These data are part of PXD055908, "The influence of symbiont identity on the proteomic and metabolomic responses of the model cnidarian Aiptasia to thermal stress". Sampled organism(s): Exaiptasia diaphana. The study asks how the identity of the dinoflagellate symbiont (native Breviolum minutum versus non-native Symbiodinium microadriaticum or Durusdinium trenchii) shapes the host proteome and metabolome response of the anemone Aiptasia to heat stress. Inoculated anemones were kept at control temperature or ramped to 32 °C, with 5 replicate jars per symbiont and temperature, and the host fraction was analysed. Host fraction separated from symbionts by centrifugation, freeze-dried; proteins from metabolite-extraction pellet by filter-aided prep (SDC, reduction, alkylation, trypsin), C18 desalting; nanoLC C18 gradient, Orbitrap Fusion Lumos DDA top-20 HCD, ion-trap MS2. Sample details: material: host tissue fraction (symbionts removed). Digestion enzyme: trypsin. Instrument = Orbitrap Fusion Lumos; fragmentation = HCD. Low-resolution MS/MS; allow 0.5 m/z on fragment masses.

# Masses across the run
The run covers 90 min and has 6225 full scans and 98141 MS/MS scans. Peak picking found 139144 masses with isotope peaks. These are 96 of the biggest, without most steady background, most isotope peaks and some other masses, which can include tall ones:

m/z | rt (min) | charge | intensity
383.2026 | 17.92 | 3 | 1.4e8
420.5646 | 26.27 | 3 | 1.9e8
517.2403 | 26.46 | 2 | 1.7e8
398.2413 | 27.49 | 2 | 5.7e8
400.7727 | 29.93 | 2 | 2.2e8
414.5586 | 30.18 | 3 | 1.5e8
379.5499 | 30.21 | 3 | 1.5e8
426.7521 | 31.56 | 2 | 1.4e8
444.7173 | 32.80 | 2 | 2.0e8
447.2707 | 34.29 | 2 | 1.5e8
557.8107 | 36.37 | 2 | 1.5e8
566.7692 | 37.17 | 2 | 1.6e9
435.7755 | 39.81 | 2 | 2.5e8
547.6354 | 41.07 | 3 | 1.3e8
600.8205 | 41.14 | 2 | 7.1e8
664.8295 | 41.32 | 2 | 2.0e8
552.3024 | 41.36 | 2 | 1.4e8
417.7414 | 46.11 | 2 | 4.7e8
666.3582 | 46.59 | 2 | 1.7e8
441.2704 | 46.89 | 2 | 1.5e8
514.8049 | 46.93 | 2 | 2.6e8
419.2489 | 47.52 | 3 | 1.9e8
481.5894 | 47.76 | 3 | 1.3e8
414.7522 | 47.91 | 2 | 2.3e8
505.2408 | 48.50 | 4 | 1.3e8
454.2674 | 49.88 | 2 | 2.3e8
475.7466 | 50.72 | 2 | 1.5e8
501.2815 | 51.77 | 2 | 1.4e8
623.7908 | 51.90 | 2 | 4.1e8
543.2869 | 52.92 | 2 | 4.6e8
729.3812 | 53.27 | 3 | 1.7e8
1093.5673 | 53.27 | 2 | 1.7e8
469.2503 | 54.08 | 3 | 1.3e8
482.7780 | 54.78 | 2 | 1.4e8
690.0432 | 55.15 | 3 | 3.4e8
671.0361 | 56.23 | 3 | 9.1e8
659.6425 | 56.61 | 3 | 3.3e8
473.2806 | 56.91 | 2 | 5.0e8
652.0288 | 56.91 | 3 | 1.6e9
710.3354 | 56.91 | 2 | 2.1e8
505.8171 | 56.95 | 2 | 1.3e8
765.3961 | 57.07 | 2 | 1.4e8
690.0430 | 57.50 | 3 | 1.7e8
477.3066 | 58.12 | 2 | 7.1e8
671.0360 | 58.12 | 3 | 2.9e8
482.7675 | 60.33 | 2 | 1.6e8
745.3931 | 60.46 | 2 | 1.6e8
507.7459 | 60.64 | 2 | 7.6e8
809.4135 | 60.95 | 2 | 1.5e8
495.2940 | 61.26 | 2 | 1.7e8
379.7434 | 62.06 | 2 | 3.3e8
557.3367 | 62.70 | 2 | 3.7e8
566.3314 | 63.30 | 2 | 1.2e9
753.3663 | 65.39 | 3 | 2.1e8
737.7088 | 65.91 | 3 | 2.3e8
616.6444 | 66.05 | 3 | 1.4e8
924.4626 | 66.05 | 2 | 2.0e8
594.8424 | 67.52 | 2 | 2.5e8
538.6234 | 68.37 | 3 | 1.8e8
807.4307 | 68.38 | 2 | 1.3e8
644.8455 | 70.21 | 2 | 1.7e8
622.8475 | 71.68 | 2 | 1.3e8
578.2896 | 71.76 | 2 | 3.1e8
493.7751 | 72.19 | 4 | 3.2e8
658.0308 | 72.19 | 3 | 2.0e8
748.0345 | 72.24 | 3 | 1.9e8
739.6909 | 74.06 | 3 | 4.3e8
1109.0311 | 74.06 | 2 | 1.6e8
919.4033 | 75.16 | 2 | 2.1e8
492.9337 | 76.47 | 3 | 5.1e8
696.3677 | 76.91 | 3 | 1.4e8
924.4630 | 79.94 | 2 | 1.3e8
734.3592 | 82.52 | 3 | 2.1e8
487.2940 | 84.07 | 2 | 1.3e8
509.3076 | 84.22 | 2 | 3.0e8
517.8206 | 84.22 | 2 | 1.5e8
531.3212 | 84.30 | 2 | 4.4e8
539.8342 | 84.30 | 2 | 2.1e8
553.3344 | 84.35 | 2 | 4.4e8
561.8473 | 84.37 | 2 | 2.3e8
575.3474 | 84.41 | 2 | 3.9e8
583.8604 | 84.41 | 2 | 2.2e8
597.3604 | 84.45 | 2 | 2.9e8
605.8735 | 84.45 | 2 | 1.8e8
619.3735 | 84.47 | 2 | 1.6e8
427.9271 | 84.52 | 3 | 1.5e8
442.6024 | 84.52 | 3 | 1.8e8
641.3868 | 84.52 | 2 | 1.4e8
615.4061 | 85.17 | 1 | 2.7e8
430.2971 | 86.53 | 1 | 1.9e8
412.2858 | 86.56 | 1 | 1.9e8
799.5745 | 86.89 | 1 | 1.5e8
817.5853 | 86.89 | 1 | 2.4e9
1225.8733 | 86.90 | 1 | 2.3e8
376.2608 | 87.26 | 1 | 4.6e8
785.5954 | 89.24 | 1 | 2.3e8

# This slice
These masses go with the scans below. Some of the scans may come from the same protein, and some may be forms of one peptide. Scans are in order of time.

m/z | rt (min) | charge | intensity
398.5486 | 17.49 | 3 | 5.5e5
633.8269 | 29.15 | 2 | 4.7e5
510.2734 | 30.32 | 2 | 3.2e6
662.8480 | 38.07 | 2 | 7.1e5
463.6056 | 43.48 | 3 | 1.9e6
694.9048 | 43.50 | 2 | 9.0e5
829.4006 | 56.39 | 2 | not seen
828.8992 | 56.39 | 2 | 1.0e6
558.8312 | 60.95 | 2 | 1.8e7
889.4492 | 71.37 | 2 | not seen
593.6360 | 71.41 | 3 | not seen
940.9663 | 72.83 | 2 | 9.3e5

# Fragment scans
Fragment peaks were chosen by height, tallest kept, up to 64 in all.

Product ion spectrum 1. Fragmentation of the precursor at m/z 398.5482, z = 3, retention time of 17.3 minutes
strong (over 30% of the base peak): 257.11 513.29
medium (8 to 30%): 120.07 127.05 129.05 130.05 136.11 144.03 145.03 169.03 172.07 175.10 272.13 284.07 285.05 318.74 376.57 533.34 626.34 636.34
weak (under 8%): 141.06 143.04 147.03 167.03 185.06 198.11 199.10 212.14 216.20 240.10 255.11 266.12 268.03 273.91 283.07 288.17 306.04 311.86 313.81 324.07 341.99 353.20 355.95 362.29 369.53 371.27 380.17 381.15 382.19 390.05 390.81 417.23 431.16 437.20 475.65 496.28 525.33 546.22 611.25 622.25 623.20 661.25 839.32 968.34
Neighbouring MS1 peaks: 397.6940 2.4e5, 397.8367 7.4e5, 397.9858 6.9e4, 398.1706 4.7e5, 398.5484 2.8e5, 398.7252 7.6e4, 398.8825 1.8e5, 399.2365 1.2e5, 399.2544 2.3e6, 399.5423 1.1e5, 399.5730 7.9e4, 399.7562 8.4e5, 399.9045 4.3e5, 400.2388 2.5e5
Shortlist:
* KPEDIH(+57.02)EIR (prob. 85%)
Matched peaks:
m/z 145.03: y2^2
m/z 175.10: y1
m/z 198.11: a2
m/z 288.17: y2
m/z 417.23: y3
m/z 533.34: y8^2
m/z 611.25: y4
m/z 839.32: y6
m/z 968.34: y7

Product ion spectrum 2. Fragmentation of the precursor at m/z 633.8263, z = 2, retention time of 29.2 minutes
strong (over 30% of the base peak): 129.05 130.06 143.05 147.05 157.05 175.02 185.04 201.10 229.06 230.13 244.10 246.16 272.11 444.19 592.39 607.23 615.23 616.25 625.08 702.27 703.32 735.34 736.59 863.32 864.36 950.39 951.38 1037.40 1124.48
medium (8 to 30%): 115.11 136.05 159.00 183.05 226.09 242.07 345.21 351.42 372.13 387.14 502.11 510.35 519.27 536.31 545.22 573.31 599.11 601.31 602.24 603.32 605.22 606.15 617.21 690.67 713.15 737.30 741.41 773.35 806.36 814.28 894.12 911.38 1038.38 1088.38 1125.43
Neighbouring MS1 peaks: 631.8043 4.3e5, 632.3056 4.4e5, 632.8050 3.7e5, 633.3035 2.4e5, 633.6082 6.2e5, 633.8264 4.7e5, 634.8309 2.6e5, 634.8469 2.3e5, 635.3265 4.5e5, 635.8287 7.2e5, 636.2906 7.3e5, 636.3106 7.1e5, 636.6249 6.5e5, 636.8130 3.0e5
Shortlist:
* AASSSGAQYVVAR (prob. 99%)
Matched peaks:
m/z 136.05: Imm-Y
m/z 143.05: b2
m/z 157.05: y1-H2O
m/z 175.02: y1
m/z 246.16: y2
m/z 345.21: y3
m/z 444.19: y4
m/z 510.35: y10-H2O^2
m/z 519.27: y10^2
m/z 607.23: y5
m/z 625.08: precursor-H2O^2
m/z 735.34: y6
m/z 806.36: y7
m/z 863.32: y8
m/z 864.36: y8 iso1
m/z 950.39: y9
m/z 951.38: y9 iso1
m/z 1037.40: y10
m/z 1038.38: y10 iso1
m/z 1124.48: y11
m/z 1125.43: y11 iso1

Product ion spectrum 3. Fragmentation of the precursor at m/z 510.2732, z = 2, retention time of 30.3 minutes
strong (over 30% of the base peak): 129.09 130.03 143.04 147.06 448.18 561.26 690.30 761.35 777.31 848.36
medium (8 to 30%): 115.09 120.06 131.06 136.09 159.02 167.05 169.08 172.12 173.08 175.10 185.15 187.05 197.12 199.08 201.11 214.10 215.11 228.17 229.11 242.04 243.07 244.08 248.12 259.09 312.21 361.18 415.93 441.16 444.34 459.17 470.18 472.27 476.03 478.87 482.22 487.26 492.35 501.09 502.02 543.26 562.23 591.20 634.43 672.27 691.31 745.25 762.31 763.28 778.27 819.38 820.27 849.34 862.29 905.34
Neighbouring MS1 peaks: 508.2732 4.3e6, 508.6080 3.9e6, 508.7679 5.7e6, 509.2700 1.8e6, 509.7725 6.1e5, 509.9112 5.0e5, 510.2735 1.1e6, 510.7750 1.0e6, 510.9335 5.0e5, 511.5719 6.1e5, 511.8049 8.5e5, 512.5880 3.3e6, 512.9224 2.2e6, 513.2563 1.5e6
Shortlist:
* GGGSAEISLTK (prob. 99%)
Matched peaks:
m/z 115.09: b2
m/z 129.09: y1-H2O
m/z 147.06: y1
m/z 172.12: b3
m/z 248.12: y2
m/z 259.09: b4
m/z 361.18: y3
m/z 441.16: b6-H2O
m/z 448.18: y4
m/z 459.17: b6
m/z 501.09: precursor-H2O^2
m/z 543.26: y5-H2O
m/z 561.26: y5
m/z 562.23: y5 iso1
m/z 672.27: y6-H2O
m/z 690.30: y6
m/z 691.31: y6 iso1
m/z 761.35: y7
m/z 762.31: y7 iso1
m/z 848.36: y8
m/z 849.34: y8 iso1
m/z 905.34: y9

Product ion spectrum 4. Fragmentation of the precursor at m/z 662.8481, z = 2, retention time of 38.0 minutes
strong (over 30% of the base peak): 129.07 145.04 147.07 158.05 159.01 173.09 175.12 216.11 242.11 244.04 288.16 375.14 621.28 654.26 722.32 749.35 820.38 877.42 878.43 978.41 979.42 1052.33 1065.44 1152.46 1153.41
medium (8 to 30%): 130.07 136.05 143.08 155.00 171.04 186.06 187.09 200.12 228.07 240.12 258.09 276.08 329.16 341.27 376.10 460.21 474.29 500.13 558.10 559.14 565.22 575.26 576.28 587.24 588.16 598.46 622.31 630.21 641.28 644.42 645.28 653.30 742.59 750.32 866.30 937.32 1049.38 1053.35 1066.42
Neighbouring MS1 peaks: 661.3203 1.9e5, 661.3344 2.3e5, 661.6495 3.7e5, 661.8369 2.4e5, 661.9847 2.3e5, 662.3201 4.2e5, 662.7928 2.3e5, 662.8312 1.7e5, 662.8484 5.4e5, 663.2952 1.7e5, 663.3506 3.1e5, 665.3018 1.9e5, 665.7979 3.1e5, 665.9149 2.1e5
Shortlist:
* ATSSTGAQFVVTR (prob. 99%)
Matched peaks:
m/z 145.04: a2
m/z 155.00: b2-H2O
m/z 173.09: b2
m/z 175.12: y1
m/z 242.11: b3-H2O
m/z 258.09: y2-H2O
m/z 276.08: y2
m/z 329.16: b4-H2O
m/z 375.14: y3
m/z 474.29: y4
m/z 558.10: b7-H2O
m/z 621.28: y5
m/z 622.31: y5 iso1
m/z 749.35: y6
m/z 750.32: y6 iso1
m/z 820.38: y7
m/z 877.42: y8
m/z 878.43: y8 iso1
m/z 978.41: y9
m/z 979.42: y9 iso1
m/z 1049.38: b11
m/z 1065.44: y10
m/z 1066.42: y10 iso1
m/z 1152.46: y11
m/z 1153.41: y11 iso1

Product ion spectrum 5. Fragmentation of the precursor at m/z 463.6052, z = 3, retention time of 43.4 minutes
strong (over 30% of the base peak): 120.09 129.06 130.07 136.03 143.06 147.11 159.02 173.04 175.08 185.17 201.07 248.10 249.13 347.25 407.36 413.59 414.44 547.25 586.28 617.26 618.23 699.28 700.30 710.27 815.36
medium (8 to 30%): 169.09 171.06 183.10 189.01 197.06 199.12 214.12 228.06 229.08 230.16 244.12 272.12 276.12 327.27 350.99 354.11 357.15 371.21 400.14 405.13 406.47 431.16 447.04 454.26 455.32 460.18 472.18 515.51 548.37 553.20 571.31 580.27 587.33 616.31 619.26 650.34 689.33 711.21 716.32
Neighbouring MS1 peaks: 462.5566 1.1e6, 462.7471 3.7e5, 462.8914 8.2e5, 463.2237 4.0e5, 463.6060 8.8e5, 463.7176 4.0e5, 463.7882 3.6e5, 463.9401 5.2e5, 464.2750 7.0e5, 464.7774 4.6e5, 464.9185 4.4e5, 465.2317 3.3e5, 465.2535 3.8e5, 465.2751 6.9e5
Shortlist:
* VKEITEAASIVTK (prob. 99%)
Matched peaks:
m/z 129.06: y1-H2O
m/z 147.11: y1
m/z 228.06: b2
m/z 248.10: y2
m/z 347.25: y3
m/z 357.15: b3
m/z 460.18: y4 or y9^2
m/z 547.25: y5
m/z 548.37: y5 iso1
m/z 571.31: b5 or b11^2
m/z 618.23: y6
m/z 619.26: y6 iso1
m/z 689.33: y7

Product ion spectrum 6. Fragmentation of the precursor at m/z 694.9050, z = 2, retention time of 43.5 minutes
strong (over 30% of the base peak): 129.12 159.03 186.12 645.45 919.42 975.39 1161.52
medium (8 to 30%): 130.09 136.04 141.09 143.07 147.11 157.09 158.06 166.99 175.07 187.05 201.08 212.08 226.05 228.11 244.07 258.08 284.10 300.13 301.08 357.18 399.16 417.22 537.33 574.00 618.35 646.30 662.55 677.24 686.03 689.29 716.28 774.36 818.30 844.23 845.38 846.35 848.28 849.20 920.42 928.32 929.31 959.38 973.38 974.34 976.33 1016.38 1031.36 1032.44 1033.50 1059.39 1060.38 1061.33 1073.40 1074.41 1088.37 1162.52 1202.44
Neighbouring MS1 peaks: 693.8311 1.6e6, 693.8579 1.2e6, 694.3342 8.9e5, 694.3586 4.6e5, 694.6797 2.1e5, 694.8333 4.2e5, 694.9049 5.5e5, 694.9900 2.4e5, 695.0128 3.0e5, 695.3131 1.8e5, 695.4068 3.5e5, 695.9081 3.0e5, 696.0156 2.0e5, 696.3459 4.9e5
Same neutral mass as scan 5, in a different charge state and at about the same time. The peaks in common include scan 5's b2, b3, y1, y6 and y7.
Shortlist:
* VKEITEAASIVTK (prob. 99%)
Matched peaks:
m/z 129.12: y1-H2O
m/z 147.11: y1
m/z 228.11: b2
m/z 357.18: b3
m/z 618.35: y6
m/z 645.45: y12^2
m/z 686.03: precursor-H2O^2
m/z 689.29: y7
m/z 818.30: y8
m/z 919.42: y9
m/z 920.42: y9 iso1
m/z 929.31: b9
m/z 1032.44: y10
m/z 1033.50: y10 iso1
m/z 1161.52: y11
m/z 1162.52: y11 iso1

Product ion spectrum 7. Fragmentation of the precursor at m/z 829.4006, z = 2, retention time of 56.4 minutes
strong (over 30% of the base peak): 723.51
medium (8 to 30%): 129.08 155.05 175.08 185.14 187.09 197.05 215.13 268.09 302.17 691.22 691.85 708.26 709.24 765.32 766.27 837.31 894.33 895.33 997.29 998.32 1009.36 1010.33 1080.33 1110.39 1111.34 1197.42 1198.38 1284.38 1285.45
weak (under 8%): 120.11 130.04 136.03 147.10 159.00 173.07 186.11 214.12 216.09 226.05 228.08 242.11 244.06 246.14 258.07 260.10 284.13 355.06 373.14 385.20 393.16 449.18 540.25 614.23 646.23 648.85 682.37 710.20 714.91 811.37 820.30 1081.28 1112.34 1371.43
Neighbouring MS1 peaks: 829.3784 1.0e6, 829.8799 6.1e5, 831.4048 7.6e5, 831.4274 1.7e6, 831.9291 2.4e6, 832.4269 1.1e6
Shortlist:
* ITASSSTDEGPAFFAR via the M+1 peak (prob. 99%)
Matched peaks:
m/z 120.11: Imm-F
m/z 175.08: y1
m/z 187.09: a2
m/z 197.05: b2-H2O
m/z 215.13: b2
m/z 228.08: y2-H2O
m/z 246.14: y2
m/z 258.07: a3
m/z 268.09: b3-H2O
m/z 355.06: b4-H2O
m/z 373.14: b4
m/z 393.16: y3
m/z 540.25: y4
m/z 691.22: y6-NH3
m/z 708.26: y6
m/z 765.32: y7
m/z 766.27: y7 iso1
m/z 894.33: y8
m/z 895.33: y8 iso1
m/z 1009.36: y9
m/z 1010.33: y9 iso1
m/z 1110.39: y10
m/z 1111.34: y10 iso1
m/z 1197.42: y11
m/z 1198.38: y11 iso1
m/z 1284.38: y12
m/z 1285.45: y12 iso1
m/z 1371.43: y13

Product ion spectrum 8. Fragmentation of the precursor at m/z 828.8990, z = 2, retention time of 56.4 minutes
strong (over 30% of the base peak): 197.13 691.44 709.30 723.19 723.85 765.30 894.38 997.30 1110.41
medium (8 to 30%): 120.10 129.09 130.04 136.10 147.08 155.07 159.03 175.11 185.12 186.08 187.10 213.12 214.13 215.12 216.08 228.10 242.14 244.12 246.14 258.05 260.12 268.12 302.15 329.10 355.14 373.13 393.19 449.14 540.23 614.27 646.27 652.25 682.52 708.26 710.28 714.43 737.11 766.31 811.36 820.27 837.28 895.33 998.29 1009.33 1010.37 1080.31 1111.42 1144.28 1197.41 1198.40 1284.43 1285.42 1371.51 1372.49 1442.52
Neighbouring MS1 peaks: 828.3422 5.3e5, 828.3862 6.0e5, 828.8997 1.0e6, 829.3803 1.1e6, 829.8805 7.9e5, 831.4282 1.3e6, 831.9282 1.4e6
Shortlist:
* ITASSSTDEGPAFFAR (prob. 99%)
Matched peaks:
m/z 120.10: Imm-F
m/z 175.11: y1
m/z 187.10: a2
m/z 197.13: b2-H2O
m/z 215.12: b2
m/z 228.10: y2-H2O
m/z 246.14: y2
m/z 258.05: a3
m/z 268.12: b3-H2O
m/z 355.14: b4-H2O
m/z 373.13: b4
m/z 393.19: y3
m/z 540.23: y4
m/z 708.26: y6
m/z 765.30: y7
m/z 766.31: y7 iso1
m/z 894.38: y8
m/z 895.33: y8 iso1
m/z 1009.33: y9
m/z 1010.37: y9 iso1
m/z 1110.41: y10
m/z 1111.42: y10 iso1
m/z 1197.41: y11
m/z 1198.40: y11 iso1
m/z 1284.43: y12
m/z 1285.42: y12 iso1
m/z 1371.51: y13
m/z 1372.49: y13 iso1
m/z 1442.52: y14

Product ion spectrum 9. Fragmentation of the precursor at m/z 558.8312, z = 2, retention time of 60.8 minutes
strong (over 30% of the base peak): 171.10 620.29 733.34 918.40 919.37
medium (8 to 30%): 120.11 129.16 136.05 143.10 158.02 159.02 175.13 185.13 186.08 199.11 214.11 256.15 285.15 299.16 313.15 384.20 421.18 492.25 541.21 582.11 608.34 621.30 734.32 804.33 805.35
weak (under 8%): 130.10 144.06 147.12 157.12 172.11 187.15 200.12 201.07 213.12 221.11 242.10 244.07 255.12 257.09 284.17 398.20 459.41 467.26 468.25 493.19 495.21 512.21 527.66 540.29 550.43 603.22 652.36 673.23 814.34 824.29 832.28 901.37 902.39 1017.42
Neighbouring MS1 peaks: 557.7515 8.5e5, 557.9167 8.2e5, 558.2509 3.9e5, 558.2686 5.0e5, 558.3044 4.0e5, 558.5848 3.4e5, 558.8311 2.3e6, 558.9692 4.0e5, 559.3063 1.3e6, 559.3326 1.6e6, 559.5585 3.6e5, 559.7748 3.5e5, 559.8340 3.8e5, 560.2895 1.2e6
Shortlist:
* VVNAIQAFVR (prob. 99%)
Matched peaks:
m/z 120.11: Imm-F
m/z 157.12: y1-H2O
m/z 158.02: y1-NH3
m/z 171.10: a2
m/z 175.13: y1
m/z 199.11: b2
m/z 256.15: y2-H2O
m/z 285.15: a3
m/z 313.15: b3
m/z 384.20: b4
m/z 421.18: y3
m/z 492.25: y4
m/z 493.19: y4 iso1
m/z 603.22: y5-NH3
m/z 608.34: b6-NH3
m/z 620.29: y5
m/z 621.30: y5 iso1
m/z 733.34: y6
m/z 734.32: y6 iso1
m/z 804.33: y7
m/z 805.35: y7 iso1
m/z 901.37: y8-NH3
m/z 918.40: y8
m/z 919.37: y8 iso1

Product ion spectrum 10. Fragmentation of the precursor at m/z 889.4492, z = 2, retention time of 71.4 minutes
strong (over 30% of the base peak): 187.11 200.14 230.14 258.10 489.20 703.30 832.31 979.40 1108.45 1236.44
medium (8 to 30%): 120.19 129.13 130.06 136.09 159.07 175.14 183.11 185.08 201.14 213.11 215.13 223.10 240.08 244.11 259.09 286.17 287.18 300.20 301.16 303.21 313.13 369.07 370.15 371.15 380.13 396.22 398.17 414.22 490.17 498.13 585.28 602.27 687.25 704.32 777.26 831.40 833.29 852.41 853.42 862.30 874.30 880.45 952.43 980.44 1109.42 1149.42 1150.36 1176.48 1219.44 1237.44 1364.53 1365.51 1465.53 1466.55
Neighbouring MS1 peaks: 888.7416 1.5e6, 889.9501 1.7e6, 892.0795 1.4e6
Shortlist:
* AQITQQEFETIWQR (prob. 99%)
Matched peaks:
m/z 159.07: Imm-W
m/z 175.14: y1
m/z 183.11: b2-NH3
m/z 200.14: b2
m/z 286.17: y2-NH3
m/z 303.21: y2
m/z 313.13: b3
m/z 396.22: b4-H2O
m/z 414.22: b4
m/z 489.20: y3
m/z 490.17: y3 iso1
m/z 585.28: y4-NH3
m/z 602.27: y4
m/z 703.30: y5
m/z 704.32: y5 iso1
m/z 832.31: y6
m/z 833.29: y6 iso1
m/z 880.45: precursor-H2O^2
m/z 979.40: y7
m/z 980.44: y7 iso1
m/z 1108.45: y8
m/z 1109.42: y8 iso1
m/z 1176.48: b10
m/z 1236.44: y9
m/z 1237.44: y9 iso1
m/z 1364.53: y10
m/z 1365.51: y10 iso1
m/z 1465.53: y11
m/z 1466.55: y11 iso1

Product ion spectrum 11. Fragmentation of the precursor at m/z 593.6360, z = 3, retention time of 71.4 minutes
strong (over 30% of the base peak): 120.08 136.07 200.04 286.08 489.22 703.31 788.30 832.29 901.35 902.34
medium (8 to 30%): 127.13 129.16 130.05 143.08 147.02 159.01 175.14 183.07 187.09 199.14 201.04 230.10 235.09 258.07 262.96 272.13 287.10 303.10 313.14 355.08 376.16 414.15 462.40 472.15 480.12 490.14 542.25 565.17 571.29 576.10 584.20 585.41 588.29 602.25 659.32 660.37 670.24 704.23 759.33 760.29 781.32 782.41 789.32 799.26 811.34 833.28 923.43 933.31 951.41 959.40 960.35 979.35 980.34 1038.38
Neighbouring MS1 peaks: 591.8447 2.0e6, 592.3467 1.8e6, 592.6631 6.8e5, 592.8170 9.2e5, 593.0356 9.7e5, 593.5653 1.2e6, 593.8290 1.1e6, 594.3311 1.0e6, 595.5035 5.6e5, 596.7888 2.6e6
Shortlist:
* AQITQQEFETIWQR via the M+1 peak (prob. 99%)
Matched peaks:
m/z 120.08: Imm-F
m/z 159.01: Imm-W
m/z 175.14: y1
m/z 200.04: b2
m/z 286.08: y2-NH3
m/z 303.10: y2
m/z 313.14: b3
m/z 414.15: b4
m/z 472.15: y3-NH3
m/z 489.22: y3
m/z 542.25: b5
m/z 602.25: y4
m/z 670.24: b6
m/z 703.31: y5
m/z 704.23: y5 iso1
m/z 799.26: b7
m/z 832.29: y6
m/z 833.28: y6 iso1
m/z 979.35: y7
m/z 980.34: y7 iso1

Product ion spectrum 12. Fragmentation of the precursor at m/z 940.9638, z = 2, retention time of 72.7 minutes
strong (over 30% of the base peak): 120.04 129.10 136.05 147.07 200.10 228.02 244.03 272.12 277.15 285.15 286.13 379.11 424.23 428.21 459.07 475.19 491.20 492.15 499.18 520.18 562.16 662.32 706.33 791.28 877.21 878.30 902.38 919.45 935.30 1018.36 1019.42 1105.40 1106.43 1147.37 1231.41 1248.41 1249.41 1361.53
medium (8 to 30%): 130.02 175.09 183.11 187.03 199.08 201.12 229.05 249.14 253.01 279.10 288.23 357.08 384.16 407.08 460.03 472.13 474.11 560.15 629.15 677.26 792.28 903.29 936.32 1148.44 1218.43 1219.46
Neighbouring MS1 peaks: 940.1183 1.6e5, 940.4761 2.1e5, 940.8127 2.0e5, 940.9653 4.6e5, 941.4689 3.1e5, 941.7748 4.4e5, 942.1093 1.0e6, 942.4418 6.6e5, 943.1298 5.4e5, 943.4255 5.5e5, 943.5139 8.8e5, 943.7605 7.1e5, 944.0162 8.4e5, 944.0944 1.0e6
Shortlist:
* GADYLITEVQNDASLGSK (prob. 99%)
Matched peaks:
m/z 129.10: b2 or y1-H2O
m/z 136.05: Imm-Y
m/z 147.07: y1
m/z 244.03: b3
m/z 407.08: b4
m/z 474.11: y5-NH3
m/z 491.20: y5
m/z 520.18: b5
m/z 562.16: y6
m/z 677.26: y7
m/z 791.28: y8
m/z 792.28: y8 iso1
m/z 877.21: y16^2
m/z 919.45: y9
m/z 1018.36: y10
m/z 1019.42: y10 iso1
m/z 1147.37: y11
m/z 1148.44: y11 iso1
m/z 1248.41: y12
m/z 1249.41: y12 iso1
m/z 1361.53: y13

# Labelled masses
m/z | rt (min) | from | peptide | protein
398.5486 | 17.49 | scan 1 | KPEDIH(+57.02)EIR | Pyruvate kinase (A0A913XAE5)
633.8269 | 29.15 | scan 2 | AASSSGAQYVVAR | SCP domain-containing protein (A0A913XYP7)
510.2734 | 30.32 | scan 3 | GGGSAEISLTK | Pyruvate kinase (A0A913XAE5)
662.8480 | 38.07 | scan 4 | ATSSTGAQFVVTR | SCP domain-containing protein (A0A913XYP7)
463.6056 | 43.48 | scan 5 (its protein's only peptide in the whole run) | VKEITEAASIVTK | trans-L-3-hydroxyproline dehydratase (A0A913YAY7) (rests on one peptide)
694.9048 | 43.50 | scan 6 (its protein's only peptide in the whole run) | VKEITEAASIVTK | trans-L-3-hydroxyproline dehydratase (A0A913YAY7) (rests on one peptide)
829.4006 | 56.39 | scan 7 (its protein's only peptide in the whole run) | ITASSSTDEGPAFFAR via the M+1 peak | F5/8 type C domain-containing protein (A0A913WQB2) (rests on one peptide)
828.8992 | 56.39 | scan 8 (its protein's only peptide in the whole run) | ITASSSTDEGPAFFAR | F5/8 type C domain-containing protein (A0A913WQB2) (rests on one peptide)
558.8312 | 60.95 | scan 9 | VVNAIQAFVR | Calponin-homology (CH) domain-containing protein (A0A913Y6F0)
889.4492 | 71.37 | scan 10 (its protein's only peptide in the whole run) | AQITQQEFETIWQR | Unconventional myosin-VI (A0A913X8S3) (rests on one peptide)
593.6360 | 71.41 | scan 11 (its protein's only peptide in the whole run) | AQITQQEFETIWQR via the M+1 peak | Unconventional myosin-VI (A0A913X8S3) (rests on one peptide)
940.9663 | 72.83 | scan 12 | GADYLITEVQNDASLGSK | Pyruvate kinase (A0A913XAE5)

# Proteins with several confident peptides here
- Scans 1, 3 and 12: 3 peptides of Pyruvate kinase (A0A913XAE5). These scans cover residues 124-134, 187-204 and 245-253 of its 552 residues.
- Scans 2 and 4: 2 peptides of SCP domain-containing protein (A0A913XYP7). These scans cover residues 113-125 and 287-299 of its 332 residues.